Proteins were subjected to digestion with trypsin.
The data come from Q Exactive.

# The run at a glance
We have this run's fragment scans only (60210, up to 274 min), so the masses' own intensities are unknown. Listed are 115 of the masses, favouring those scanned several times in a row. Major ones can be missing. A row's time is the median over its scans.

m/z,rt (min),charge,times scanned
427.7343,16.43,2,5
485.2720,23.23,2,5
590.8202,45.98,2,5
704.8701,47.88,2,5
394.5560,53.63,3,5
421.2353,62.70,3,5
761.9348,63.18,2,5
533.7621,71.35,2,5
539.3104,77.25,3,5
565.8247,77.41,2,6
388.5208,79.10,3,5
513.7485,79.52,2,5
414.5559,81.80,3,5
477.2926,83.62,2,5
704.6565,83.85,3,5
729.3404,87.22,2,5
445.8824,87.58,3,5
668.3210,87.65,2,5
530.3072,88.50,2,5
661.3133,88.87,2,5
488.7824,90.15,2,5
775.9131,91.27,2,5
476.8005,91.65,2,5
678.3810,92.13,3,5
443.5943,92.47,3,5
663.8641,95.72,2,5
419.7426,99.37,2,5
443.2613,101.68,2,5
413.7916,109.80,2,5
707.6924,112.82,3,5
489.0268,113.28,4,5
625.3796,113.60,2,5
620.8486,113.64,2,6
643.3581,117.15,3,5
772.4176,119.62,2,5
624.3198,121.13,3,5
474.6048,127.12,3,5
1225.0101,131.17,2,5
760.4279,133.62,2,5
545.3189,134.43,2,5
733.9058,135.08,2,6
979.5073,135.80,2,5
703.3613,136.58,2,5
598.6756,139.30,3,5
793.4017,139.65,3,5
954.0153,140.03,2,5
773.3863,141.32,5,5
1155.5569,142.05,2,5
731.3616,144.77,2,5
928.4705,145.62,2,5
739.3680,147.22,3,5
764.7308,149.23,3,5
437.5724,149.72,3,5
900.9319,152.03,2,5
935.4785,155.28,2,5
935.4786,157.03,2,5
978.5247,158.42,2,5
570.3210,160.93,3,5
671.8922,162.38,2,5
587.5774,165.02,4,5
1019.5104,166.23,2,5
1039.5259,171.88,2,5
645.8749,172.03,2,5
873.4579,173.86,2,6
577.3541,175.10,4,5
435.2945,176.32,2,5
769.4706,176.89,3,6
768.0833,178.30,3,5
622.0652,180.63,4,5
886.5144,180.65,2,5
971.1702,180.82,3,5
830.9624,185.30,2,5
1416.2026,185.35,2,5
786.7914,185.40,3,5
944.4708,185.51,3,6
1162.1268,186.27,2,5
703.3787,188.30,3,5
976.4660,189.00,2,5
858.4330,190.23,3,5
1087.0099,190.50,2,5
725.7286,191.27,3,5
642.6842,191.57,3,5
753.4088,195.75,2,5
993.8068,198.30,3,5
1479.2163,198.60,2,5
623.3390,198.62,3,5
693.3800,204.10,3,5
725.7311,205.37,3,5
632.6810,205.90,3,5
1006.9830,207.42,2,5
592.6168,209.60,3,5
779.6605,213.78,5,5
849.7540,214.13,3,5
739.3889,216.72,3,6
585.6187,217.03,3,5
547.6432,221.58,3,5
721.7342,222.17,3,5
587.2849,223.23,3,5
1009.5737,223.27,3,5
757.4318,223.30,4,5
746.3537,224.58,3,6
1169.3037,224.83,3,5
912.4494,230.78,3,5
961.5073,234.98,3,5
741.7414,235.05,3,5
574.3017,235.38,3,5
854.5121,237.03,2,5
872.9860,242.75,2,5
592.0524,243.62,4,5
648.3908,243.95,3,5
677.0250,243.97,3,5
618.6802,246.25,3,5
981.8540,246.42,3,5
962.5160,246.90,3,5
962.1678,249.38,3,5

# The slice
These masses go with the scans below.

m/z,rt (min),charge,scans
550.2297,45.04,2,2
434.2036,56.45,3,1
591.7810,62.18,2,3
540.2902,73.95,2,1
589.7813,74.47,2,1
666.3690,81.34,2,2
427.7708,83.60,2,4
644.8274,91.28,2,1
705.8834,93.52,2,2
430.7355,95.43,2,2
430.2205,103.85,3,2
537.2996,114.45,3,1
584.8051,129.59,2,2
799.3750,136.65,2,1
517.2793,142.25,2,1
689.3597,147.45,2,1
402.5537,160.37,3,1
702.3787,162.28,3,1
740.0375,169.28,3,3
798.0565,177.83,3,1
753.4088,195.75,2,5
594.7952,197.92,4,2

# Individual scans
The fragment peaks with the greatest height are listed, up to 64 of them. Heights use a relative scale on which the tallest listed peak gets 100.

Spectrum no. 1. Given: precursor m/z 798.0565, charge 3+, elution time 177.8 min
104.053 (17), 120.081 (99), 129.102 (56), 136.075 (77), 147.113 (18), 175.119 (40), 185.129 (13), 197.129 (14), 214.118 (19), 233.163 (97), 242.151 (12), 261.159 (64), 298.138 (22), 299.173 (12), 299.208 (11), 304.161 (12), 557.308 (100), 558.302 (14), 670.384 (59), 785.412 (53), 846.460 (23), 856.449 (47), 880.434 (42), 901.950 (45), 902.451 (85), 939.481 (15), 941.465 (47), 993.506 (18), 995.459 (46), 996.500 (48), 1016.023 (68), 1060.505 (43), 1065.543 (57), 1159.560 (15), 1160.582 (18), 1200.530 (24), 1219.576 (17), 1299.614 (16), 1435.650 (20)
Peptide: VDKETMEMLAALGM[+15.9949]ADLPGVER
Reliability: 90%
Could also be: none found
Fragment ions: immonium M (104.053); y1 (175.119); int ALG (242.151); y2 (304.161); y5 (557.308); y6 (670.384); y7 (785.412); y8 (856.449); y9-CH4SO (939.481); b19++ (995.459); y10 (1060.505); b11 (1219.576)

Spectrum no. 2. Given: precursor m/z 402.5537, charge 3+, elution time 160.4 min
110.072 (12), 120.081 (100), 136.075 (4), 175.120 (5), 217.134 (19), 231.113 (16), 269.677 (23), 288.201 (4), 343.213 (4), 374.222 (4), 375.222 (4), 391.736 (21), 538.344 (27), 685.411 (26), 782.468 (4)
Peptide: EFFPFHLLR
Reliability: 99%
Could also be: none found
Fragment ions: immonium H (110.072); immonium F (120.081); y1 (175.120); y4++ (269.677); y2 (288.201); y5++ (343.213); y6++ (391.736); y4 (538.344); y5 (685.411); y6 (782.468)

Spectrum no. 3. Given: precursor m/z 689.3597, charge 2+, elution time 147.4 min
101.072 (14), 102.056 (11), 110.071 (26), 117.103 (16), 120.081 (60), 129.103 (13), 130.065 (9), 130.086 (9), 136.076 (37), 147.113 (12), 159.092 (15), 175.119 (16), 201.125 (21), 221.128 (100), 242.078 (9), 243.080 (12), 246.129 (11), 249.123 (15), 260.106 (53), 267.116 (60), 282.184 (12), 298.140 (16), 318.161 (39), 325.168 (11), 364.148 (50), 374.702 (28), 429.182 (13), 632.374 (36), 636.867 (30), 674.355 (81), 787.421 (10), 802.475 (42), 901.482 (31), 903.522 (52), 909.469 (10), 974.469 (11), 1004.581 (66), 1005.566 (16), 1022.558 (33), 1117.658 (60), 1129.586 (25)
Peptide: TFDINLPAEMVK
Reliability: 70%
Could also be: none found
Fragment ions: immonium E (102.056); immonium F (120.081); y1-H2O (129.103); y1-NH3 (130.086); y1 (147.113); a2 (221.128); b2 (249.123); int PAE (298.140); b3 (364.148); int PAEM (429.182); y6 (674.355); y8 (901.482); y10 (1129.586)
Apparently also in the isolation window: VC[+57.0215]LTTGLGSLLSR/2 at m/z 688.88, with y1 (175.119); b2 (260.106); y6 (632.374); y8 (802.475); y9 (903.522); y11 (1117.658)

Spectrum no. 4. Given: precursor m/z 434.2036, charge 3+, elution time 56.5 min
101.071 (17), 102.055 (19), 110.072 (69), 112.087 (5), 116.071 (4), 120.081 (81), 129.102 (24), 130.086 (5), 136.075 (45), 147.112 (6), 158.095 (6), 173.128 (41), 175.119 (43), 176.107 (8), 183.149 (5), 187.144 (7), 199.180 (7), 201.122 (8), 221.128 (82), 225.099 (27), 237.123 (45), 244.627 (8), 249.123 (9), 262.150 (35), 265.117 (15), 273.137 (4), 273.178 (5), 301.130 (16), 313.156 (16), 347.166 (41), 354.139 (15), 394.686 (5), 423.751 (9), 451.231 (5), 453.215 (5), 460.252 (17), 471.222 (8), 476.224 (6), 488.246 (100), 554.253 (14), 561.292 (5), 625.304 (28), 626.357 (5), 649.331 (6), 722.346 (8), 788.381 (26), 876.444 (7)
Peptide: TFTYYHPESR
Reliability: 99%
Could also be: none found
Fragment ions: immonium E (102.055); immonium H (110.072); immonium R-NH3 (112.087); immonium F (120.081); immonium Y (136.075); y1-NH3 (158.095); y1 (175.119); a2 (221.128); int TY-CO (237.123); y4++ (244.627); b2 (249.123); y2 (262.150); int TY (265.117); int YH-CO (273.137); int YH (301.130); y5++ (313.156); y6++ (394.686); y4-NH3 (471.222); y7++ (476.224); y4 (488.246); y5 (625.304)

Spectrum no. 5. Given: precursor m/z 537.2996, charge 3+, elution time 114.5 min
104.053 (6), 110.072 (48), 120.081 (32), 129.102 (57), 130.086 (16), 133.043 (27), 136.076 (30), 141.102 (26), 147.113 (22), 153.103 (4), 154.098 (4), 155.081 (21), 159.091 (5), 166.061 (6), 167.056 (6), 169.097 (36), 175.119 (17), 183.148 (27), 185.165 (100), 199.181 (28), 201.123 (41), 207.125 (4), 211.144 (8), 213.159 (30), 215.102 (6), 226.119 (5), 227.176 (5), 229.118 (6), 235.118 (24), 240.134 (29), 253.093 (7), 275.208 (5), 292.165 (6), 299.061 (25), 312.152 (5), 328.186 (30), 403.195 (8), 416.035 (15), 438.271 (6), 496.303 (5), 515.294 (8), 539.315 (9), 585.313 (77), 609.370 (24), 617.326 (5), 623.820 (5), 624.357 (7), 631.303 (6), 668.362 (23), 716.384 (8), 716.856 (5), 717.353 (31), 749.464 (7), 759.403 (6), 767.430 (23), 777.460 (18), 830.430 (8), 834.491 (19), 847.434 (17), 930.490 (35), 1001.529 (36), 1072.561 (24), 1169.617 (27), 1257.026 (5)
Peptide: unknown

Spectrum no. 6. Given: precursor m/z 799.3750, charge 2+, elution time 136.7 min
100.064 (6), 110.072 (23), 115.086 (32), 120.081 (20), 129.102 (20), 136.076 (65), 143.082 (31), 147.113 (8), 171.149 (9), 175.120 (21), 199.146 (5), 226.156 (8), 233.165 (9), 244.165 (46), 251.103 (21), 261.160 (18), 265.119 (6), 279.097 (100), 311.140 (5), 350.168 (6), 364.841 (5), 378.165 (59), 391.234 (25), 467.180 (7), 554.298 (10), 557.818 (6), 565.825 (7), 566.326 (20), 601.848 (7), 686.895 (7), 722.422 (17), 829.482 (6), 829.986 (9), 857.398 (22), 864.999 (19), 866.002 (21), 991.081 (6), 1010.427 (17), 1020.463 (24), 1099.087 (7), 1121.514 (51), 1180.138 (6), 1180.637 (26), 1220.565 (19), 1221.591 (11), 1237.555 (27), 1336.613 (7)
Peptide: YDVVTYTSDYFPK
Reliability: 99%
Could also be: none found
Fragment ions: immonium F (120.081); y1-H2O (129.102); immonium Y (136.076); y1 (147.113); int VV-CO (171.149); int VV (199.146); y2-H2O (226.156); y2 (244.165); a2 (251.103); int TY (265.119); b2 (279.097); int YF (311.140); a3 (350.168); b3 (378.165); y3 (391.234); y4 (554.298); y7 (857.398); y8 (1020.463); y9 (1121.514)

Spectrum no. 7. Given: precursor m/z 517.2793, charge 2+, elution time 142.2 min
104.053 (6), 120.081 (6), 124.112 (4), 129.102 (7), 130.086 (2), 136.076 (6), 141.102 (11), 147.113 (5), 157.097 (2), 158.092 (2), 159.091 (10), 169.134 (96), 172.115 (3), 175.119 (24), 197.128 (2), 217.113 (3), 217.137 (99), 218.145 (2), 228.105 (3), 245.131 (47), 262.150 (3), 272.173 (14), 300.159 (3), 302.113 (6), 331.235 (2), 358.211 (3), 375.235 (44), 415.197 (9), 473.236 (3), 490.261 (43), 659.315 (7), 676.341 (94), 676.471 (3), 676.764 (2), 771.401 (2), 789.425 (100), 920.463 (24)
Peptide: no peptide assigned

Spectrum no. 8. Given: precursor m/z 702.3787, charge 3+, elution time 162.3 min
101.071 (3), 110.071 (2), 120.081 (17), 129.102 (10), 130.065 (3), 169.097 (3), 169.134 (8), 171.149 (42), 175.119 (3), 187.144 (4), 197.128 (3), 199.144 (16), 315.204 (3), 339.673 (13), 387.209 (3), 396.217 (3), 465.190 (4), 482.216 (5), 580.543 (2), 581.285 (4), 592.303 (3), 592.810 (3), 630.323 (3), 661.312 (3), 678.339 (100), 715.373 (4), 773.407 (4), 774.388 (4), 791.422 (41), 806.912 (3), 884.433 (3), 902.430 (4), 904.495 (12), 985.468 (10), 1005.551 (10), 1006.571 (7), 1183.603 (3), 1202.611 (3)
Peptide: VVSDKWLGSQTILPVC[+57.0215]FR
Reliability: 99%
Could also be: none found
Fragment ions: immonium Q (101.071); immonium F (120.081); int PV-CO (169.134); a2 (171.149); y1 (175.119); int PV (197.128); b2 (199.144); y5++ (339.673); y6++ (396.217); y3-NH3 (465.190); y3 (482.216); y4 (581.285); b11-H2O++ (592.303); y11-H2O++ (630.323); y5-NH3 (661.312); y5 (678.339); b6 (715.373); y6-NH3 (774.388); y6 (791.422); y7 (904.495); y8 (1005.551); b11-H2O (1183.603)

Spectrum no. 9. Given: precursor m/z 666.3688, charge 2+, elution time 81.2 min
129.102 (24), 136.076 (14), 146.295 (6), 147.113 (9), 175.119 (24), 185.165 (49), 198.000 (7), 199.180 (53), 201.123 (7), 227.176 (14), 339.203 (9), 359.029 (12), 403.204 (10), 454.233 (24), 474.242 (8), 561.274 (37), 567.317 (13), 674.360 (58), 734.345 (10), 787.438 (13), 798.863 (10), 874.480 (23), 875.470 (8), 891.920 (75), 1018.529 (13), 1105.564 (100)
Peptide: ILSGSSIISAGGNR
Reliability: 99%
Could also be: none found
Fragment ions: y1 (175.119); a2 (199.180); int LS (201.123); b2 (227.176); y4 (403.204); y5 (474.242); y6 (561.274); y7 (674.360); y8 (787.438); y9 (874.480); y11 (1018.529); y12 (1105.564)

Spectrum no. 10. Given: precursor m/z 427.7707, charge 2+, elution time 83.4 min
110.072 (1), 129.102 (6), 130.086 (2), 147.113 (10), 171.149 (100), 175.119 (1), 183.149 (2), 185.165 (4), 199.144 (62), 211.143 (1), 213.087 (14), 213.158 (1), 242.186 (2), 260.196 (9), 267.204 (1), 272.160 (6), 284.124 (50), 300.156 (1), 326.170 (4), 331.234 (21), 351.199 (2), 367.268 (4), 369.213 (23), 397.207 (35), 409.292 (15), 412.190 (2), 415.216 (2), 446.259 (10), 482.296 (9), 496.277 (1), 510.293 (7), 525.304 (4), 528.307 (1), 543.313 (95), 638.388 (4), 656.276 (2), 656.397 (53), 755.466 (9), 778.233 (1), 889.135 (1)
Peptide: VVIPALDK
Reliability: 90%
Could also be: VVIPADLK (confidence 10%)
Two adjacent residues could be the other way round.
Fragment ions, assuming the first: y1-H2O (129.102); y1-NH3 (130.086); y1 (147.113); a2 (171.149); int IP-CO (183.149); int VI-CO (185.165); b2 (199.144); int IP (211.143); int VI (213.158); y5++ (272.160); int ALD (300.156); int PALD (397.207); y4 (446.259); y5-H2O (525.304); y5 (543.313); y6-H2O (638.388); y6 (656.397); y7 (755.466)

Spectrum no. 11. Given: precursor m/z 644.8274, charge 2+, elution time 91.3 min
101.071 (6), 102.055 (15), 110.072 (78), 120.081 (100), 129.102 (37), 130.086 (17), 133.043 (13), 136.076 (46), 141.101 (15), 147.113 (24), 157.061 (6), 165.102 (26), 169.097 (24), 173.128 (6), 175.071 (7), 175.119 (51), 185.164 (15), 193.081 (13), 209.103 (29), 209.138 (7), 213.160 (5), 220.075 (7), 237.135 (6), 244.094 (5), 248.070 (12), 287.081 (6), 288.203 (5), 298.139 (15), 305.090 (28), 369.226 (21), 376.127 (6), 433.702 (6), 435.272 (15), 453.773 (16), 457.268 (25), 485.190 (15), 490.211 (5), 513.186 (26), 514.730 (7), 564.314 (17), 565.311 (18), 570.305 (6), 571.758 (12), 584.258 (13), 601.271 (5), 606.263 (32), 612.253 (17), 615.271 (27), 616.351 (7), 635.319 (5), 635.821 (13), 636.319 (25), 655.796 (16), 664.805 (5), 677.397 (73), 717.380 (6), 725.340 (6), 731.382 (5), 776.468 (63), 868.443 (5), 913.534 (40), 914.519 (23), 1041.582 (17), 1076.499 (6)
Peptide: C[+57.0215]SGAHVLEFLR
Reliability: 50%
Could also be: C[+57.0215]SGAHVIEFLR (confidence 50%)
Leucine and isoleucine cannot be told apart here.
Fragment ions, assuming the first: immonium E (102.055); immonium H (110.072); immonium F (120.081); a1 (133.043); y1 (175.119); int VL-CO (185.164); int AH (209.103); int HV-CO (209.138); int VL (213.160); a2 (220.075); int HV (237.135); b2 (248.070); b3-H2O (287.081); y2 (288.203); b3 (305.090); b4 (376.127); y3 (435.272); y7++ (457.268); a5 (485.190); b5 (513.186); y4 (564.314); a6 (584.258); b6 (612.253); precursor-H2O++ (635.821); precursor-NH3++ (636.319); y5 (677.397); b7 (725.340); y6 (776.468); y7 (913.534); y9 (1041.582)

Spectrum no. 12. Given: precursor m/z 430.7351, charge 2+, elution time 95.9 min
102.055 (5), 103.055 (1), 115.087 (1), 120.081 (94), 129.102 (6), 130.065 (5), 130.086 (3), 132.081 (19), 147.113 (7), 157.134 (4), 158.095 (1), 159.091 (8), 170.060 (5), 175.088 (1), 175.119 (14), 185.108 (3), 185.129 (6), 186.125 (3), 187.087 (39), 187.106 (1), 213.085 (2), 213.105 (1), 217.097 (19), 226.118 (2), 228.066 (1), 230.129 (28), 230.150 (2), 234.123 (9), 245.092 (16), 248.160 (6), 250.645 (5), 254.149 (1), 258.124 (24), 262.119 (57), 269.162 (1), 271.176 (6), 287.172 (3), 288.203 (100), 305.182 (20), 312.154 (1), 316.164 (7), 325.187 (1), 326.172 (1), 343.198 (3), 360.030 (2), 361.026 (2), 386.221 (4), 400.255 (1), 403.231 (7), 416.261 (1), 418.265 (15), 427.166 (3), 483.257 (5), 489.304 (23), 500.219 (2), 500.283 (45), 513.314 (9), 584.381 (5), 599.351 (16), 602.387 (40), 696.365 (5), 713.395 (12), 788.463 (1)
Peptide: FNVPDLR
Reliability: 98%
Could also be: none found
Fragment ions: immonium F (120.081); y1-NH3 (158.095); y1 (175.119); int PD (213.085); a2 (234.123); b2-NH3 (245.092); y4++ (250.645); b2 (262.119); y2-NH3 (271.176); y2 (288.203); int VPD (312.154); int PDL (326.172); y3 (403.231); y4-NH3 (483.257); y4 (500.283); y5 (599.351); y6-NH3 (696.365); y6 (713.395)
Apparently also in the isolation window: AWLALGTK/2 at m/z 430.26, with y1 (147.113); y2 (248.160); b2 (258.124); y3 (305.182); y4 (418.265); y5 (489.304); y6 (602.387); y7 (788.463)

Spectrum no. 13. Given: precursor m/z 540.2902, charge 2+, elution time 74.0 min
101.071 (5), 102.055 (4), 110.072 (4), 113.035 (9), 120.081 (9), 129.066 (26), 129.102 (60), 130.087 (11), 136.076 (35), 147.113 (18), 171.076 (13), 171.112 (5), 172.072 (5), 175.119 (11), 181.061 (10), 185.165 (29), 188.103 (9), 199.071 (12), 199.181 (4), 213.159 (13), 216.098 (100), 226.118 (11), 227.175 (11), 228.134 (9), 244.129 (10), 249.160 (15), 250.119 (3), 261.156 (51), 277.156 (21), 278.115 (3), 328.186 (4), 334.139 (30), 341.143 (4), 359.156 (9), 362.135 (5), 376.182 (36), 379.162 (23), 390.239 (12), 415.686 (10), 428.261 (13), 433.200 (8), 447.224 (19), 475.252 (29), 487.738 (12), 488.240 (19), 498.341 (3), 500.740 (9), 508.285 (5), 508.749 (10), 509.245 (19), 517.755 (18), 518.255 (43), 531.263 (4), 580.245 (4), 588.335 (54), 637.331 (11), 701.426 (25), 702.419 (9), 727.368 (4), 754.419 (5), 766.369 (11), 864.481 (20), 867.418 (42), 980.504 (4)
Peptide: TNYLIVDNK
Reliability: 99%
Could also be: none found
Fragment ions: y1-H2O (129.102); y1-NH3 (130.087); immonium Y (136.076); y1 (147.113); int IV-CO (185.165); a2 (188.103); b2-NH3 (199.071); int LI-CO (199.181); int IV (213.159); b2 (216.098); int LI (227.175); y2-NH3 (244.129); int YL-CO (249.160); int NY-CO (250.119); y2 (261.156); int YL (277.156); int NY (278.115); int IVD (328.186); y3-NH3 (359.156); b3-NH3 (362.135); y3 (376.182); b3 (379.162); int YLI (390.239); y4 (475.252); y5 (588.335); y6 (701.426); y7 (864.481)

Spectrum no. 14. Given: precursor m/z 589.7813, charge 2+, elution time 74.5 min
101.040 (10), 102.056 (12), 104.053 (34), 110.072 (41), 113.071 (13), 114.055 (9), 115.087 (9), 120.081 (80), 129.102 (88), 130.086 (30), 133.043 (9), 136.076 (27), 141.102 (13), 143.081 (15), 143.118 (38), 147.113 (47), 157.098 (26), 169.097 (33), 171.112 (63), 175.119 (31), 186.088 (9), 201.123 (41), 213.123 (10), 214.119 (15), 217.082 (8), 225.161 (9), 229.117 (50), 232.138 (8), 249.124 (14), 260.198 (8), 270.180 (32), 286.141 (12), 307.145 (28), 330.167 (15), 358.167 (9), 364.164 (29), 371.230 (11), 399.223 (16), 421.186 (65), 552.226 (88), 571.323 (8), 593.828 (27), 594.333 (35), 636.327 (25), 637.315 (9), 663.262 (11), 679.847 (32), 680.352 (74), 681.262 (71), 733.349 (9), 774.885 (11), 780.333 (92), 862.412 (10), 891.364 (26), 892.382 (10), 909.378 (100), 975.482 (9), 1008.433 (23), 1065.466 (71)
Peptide: LGVEVEMGGC[+57.0215]K
Reliability: 99%
Could also be: none found
Fragment ions: immonium E (102.056); immonium M (104.053); y1-H2O (129.102); y1-NH3 (130.086); immonium C(cam) (133.043); a2 (143.118); y1 (147.113); int GV (157.098); b2 (171.112); int VE-CO (201.123); int VE (229.117); b3 (270.180); int GVE (286.141); y2 (307.145); y3 (364.164); a4 (371.230); b4 (399.223); y4 (421.186); y5 (552.226); y6-H2O (663.262); y6 (681.262); y7 (780.333); y8-H2O (891.364); y8 (909.378); y10 (1065.466)

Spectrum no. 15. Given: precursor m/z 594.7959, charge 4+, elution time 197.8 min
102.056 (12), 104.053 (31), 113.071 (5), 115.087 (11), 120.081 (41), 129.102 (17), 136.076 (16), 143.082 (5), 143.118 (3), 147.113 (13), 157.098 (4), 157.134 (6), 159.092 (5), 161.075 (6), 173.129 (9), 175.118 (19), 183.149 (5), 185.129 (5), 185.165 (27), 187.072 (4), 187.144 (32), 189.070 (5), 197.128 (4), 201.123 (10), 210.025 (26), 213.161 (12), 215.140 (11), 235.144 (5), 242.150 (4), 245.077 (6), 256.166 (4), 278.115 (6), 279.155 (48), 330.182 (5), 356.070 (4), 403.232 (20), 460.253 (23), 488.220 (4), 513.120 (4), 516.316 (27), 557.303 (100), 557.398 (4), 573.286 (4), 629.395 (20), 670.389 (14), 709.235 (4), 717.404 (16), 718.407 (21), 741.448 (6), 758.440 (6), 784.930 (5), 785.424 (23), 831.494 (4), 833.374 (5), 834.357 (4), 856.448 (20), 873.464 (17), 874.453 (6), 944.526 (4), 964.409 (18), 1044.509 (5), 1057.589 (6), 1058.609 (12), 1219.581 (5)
Against scan 1, the neutral mass is about 15.99 Da lighter. Shared peaks include that scan's b11, y1, y5, y6, y7 and y8. Moved by the same mass: that scan's y10 to 1044.509.
Peptide: VDKETMEMLAALGMADLPGVER
Reliability: 99%
Could also be: none found
Fragment ions: immonium E (102.056); immonium M (104.053); int AA-CO (115.087); int GV-CO (129.102); int AA (143.082); int GV (157.098); int LA-CO (157.134); int GM-CO (161.075); y1 (175.118); int LA (185.129); int AD (187.072); int GM (189.070); int ALG (242.150); int LAA (256.166); y5++ (279.155); y3 (403.232); y4 (460.253); y5 (557.303); b5 (573.286); y6 (670.389); y7 (785.424); b7 (833.374); y8 (856.448); b8 (964.409); y10 (1044.509); b11 (1219.581)

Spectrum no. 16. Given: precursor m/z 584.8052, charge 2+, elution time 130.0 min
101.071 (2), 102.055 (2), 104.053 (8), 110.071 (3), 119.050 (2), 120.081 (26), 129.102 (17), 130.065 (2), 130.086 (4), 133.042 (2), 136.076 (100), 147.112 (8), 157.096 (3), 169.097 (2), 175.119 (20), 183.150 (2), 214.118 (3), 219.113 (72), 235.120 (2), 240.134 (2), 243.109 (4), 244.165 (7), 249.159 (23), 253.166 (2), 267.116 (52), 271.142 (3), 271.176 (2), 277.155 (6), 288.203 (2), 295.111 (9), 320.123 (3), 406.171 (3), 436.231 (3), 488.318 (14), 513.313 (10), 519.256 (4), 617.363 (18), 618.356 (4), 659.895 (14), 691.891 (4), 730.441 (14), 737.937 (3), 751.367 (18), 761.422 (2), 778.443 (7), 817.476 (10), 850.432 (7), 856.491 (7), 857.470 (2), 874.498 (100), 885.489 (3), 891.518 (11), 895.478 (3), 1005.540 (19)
Peptide: YMGSIESLIR
Reliability: 99%
Could also be: none found
Fragment ions: immonium E (102.055); immonium M (104.053); immonium Y (136.076); y1 (175.119); a2 (267.116); y2-NH3 (271.176); y2 (288.203); b2 (295.111); y4 (488.318); y5 (617.363); y6 (730.441); y7 (817.476); y8-H2O (856.491); y8-NH3 (857.470); y8 (874.498); y9 (1005.540)

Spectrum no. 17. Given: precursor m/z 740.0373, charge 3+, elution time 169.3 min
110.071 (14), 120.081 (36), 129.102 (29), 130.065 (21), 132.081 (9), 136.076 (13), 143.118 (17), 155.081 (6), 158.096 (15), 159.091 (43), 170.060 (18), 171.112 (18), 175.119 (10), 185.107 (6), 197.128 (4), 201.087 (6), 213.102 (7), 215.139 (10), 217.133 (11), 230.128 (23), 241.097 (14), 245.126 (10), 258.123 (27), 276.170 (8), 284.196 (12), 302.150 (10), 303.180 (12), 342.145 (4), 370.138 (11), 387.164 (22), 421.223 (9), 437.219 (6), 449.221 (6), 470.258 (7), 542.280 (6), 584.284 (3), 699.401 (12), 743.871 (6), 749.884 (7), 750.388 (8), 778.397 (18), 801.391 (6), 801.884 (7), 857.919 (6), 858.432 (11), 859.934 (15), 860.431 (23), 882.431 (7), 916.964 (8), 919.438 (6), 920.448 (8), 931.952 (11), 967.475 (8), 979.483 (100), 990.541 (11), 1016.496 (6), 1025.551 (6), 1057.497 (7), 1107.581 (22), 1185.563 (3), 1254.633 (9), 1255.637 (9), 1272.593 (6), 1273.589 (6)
Peptide: unidentified

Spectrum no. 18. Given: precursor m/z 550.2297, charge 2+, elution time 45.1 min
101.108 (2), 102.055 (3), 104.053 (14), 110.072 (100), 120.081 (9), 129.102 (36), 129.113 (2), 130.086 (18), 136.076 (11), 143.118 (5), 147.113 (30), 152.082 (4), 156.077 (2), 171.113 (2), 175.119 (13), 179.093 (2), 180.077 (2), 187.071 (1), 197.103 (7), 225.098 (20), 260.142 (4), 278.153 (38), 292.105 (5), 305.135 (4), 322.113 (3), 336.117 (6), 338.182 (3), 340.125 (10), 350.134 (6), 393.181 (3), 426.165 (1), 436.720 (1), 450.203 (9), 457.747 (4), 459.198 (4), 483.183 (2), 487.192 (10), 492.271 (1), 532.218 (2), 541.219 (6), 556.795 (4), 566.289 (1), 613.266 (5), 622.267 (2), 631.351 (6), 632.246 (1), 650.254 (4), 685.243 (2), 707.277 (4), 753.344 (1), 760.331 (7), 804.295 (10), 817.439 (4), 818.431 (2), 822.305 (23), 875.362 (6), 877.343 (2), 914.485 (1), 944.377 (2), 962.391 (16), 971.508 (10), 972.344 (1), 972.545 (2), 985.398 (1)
Peptide: HSDFYGDMK
Reliability: 99%
Could also be: none found
Fragment ions: immonium K (101.108); immonium M (104.053); immonium H (110.072); immonium F (120.081); y1-H2O (129.102); y1-NH3 (130.086); immonium Y (136.076); y1 (147.113); a2 (197.103); b2 (225.098); y2-H2O (260.142); y2 (278.153); b3-H2O (322.113); int YGD (336.117); b3 (340.125); int SDF (350.134); y3 (393.181); int DFY (426.165); y4 (450.203); a4 (459.198); int DFYG (483.183); b4 (487.192); precursor-H2O++ (541.219); y5 (613.266); b5-H2O (632.246); b5 (650.254); b6 (707.277); y6 (760.331); b7-H2O (804.295); b7 (822.305); y7 (875.362); y8-H2O (944.377); y8 (962.391)

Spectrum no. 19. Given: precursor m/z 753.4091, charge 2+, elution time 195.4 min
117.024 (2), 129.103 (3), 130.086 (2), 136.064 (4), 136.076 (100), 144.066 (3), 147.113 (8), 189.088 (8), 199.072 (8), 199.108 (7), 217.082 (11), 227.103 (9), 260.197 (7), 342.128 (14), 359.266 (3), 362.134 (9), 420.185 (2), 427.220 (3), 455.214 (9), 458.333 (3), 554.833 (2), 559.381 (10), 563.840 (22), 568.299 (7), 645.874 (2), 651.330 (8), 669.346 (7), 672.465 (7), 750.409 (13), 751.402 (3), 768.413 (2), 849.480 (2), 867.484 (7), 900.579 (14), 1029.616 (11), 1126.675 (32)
Peptide: DTYPEDLLTVVLK
Reliability: 99%
Could also be: none found
Fragment ions: y1-H2O (129.103); y1-NH3 (130.086); immonium Y (136.076); y1 (147.113); a2 (189.088); b2-H2O (199.072); int PE-CO (199.108); b2 (217.082); int PE (227.103); y2 (260.197); int PED (342.128); y3 (359.266); b3-H2O (362.134); int PEDL (455.214); y4 (458.333); y10-H2O++ (554.833); y5 (559.381); y10++ (563.840); int PEDLL (568.299); int PEDLLT (669.346); y6 (672.465); y8 (900.579); y9 (1029.616); y10 (1126.675)

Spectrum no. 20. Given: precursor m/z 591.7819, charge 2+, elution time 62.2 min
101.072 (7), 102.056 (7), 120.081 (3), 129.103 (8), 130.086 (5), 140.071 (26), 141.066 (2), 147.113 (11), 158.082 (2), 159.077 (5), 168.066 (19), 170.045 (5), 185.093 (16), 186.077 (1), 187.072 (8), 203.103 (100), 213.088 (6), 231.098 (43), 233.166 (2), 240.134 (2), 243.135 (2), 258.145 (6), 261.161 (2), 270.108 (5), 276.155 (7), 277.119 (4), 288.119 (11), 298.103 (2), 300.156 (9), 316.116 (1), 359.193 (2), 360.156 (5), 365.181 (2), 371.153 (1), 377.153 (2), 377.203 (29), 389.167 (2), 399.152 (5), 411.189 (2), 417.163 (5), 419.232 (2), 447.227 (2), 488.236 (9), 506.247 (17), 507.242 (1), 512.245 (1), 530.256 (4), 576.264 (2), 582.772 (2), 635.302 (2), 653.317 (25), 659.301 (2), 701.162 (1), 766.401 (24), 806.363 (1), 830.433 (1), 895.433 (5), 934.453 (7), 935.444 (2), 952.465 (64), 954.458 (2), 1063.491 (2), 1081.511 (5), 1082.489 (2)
Peptide: TEGELFETEK
Reliability: 99%
Could also be: none found
Fragment ions: immonium E (102.056); immonium F (120.081); y1-H2O (129.103); y1-NH3 (130.086); y1 (147.113); int EG-CO (159.077); int EG (187.072); a2 (203.103); b2-H2O (213.088); b2 (231.098); int LF-CO (233.166); int EL (243.135); y2-H2O (258.145); int LF (261.161); b3-H2O (270.108); y2 (276.155); int FE (277.119); b3 (288.119); int EGE-H2O (298.103); int GEL (300.156); int EGE (316.116); y3-H2O (359.193); y3 (377.203); a4 (389.167); b4-H2O (399.152); b4 (417.163); int GELF (447.227); y4-H2O (488.236); y4 (506.247); precursor-H2O++ (582.772); y5-H2O (635.302); y5 (653.317); b6-H2O (659.301); y6 (766.401); b7 (806.363); y7 (895.433); y8-H2O (934.453); y8-NH3 (935.444); y8 (952.465); y9-H2O (1063.491); y9 (1081.511)

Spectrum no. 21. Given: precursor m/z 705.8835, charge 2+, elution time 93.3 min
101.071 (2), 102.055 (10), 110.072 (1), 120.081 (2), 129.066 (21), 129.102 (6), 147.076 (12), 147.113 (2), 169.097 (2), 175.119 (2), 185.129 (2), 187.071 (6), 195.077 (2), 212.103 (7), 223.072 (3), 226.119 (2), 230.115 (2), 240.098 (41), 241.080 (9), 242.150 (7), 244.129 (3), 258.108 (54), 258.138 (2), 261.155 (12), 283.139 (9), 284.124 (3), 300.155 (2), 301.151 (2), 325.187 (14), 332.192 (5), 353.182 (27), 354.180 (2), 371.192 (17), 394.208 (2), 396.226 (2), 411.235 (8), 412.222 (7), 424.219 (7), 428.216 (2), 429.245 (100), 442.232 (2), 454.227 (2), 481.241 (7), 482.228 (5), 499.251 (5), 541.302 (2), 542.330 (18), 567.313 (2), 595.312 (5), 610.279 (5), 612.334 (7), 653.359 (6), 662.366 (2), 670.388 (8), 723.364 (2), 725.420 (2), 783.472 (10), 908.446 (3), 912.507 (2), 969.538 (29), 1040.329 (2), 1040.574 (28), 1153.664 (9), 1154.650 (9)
Peptide: EQIAGELQLPANK
Reliability: 99%
Could also be: none found
Fragment ions: immonium Q (101.071); a1 (102.055); int AG (129.066); y1-H2O (129.102); y1 (147.113); int PA (169.097); int IA (185.129); int GE (187.071); a2 (230.115); b2-H2O (240.098); b2-NH3 (241.080); int QI (242.150); y2-NH3 (244.129); b2 (258.108); y2 (261.155); int PAN (283.139); int GEL (300.155); y3 (332.192); b3-H2O (353.182); b3 (371.192); int LPAN (396.226); y4-H2O (411.235); y4-NH3 (412.222); b4-H2O (424.219); int GELQ (428.216); y4 (429.245); b4 (442.232); b5-H2O (481.241); b5-NH3 (482.228); b5 (499.251); y5 (542.330); b6-H2O (610.279); y6-NH3 (653.359); y6 (670.388); b7-H2O (723.364); y7 (783.472); y8 (912.507); y9 (969.538); y10 (1040.574); y11 (1153.664)

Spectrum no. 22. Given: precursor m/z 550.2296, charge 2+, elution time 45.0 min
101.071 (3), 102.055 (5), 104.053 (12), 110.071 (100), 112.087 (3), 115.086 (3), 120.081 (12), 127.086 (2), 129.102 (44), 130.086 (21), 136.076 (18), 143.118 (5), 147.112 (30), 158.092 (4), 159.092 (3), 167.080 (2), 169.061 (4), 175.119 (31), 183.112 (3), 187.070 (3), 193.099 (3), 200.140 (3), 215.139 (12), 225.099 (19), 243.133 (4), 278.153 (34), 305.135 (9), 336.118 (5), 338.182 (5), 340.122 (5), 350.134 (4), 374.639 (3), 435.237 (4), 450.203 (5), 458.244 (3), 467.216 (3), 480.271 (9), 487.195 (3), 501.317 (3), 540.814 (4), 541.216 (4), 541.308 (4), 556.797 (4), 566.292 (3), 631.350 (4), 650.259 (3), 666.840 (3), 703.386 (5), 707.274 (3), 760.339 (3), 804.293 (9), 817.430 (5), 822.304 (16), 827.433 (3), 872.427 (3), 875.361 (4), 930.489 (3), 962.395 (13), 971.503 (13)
The same precursor as scan 18 and at about the same time. The peaks in common include that scan's b6, b7, y1, y2, y4, y6, y7 and y8.
Peptide: HSDFYGDMK
Reliability: 99%
Could also be: none found
Fragment ions: immonium M (104.053); immonium H (110.071); immonium F (120.081); y1-H2O (129.102); y1-NH3 (130.086); immonium Y (136.076); y1 (147.112); b2 (225.099); y2 (278.153); int YGD (336.118); b3 (340.122); int SDF (350.134); y4 (450.203); b4 (487.195); precursor-H2O++ (541.216); b5 (650.259); b6 (707.274); y6 (760.339); b7-H2O (804.293); b7 (822.304); y7 (875.361); y8 (962.395)

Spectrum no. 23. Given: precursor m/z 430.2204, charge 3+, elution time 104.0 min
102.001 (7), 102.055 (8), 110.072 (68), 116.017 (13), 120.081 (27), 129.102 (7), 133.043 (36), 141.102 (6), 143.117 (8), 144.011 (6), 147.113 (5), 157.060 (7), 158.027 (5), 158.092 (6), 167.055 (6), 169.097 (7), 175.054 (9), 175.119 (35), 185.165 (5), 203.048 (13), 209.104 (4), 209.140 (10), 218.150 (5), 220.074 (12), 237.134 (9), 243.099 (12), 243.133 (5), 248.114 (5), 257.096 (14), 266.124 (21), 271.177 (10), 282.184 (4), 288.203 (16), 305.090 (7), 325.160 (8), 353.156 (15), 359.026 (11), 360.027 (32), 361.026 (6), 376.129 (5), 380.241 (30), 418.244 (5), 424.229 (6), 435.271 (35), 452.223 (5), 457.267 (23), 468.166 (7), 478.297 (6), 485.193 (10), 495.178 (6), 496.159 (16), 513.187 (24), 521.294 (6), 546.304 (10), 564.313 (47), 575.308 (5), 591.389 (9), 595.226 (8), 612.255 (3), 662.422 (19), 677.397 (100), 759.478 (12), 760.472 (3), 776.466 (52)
Peptide: C[+57.0215]SGAHVLEFLR
Reliability: 50%
Could also be: C[+57.0215]SGAHVIEFLR (confidence 50%)
Leucine and isoleucine cannot be told apart here.
Fragment ions, assuming the first: immonium E (102.055); immonium H (110.072); immonium F (120.081); a1 (133.043); y1-NH3 (158.092); y1 (175.119); int AH (209.104); int HV-CO (209.140); a2 (220.074); int HV (237.134); int LE (243.133); b5++ (257.096); int GAH (266.124); y2-NH3 (271.177); y2 (288.203); b3 (305.090); int SGAH (353.156); b4 (376.129); y3-NH3 (418.244); y3 (435.271); y7++ (457.267); a5 (485.193); b5-H2O (495.178); b5 (513.187); y9++ (521.294); y4-H2O (546.304); y4 (564.313); b6 (612.255); y5 (677.397); y6 (776.466)

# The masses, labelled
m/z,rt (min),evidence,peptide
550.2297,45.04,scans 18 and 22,HSDFYGDMK
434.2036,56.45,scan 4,TFTYYHPESR
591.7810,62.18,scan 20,TEGELFETEK
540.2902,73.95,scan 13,TNYLIVDNK
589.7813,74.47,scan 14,LGVEVEMGGC[+57.0215]K
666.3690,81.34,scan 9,ILSGSSIISAGGNR
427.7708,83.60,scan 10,VVIPALDK
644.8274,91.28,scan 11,C[+57.0215]SGAHVLEFLR (I or L uncertain)
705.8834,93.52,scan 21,EQIAGELQLPANK
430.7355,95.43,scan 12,FNVPDLR
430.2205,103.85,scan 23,C[+57.0215]SGAHVLEFLR (I or L uncertain)
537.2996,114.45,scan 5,no label
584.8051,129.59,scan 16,YMGSIESLIR
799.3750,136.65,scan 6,YDVVTYTSDYFPK
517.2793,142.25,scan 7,no label
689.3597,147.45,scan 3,TFDINLPAEMVK (uncertain)
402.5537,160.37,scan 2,EFFPFHLLR
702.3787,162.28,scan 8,VVSDKWLGSQTILPVC[+57.0215]FR
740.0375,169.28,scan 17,no label
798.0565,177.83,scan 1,VDKETMEMLAALGM[+15.9949]ADLPGVER
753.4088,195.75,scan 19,DTYPEDLLTVVLK
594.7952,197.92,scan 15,VDKETMEMLAALGMADLPGVER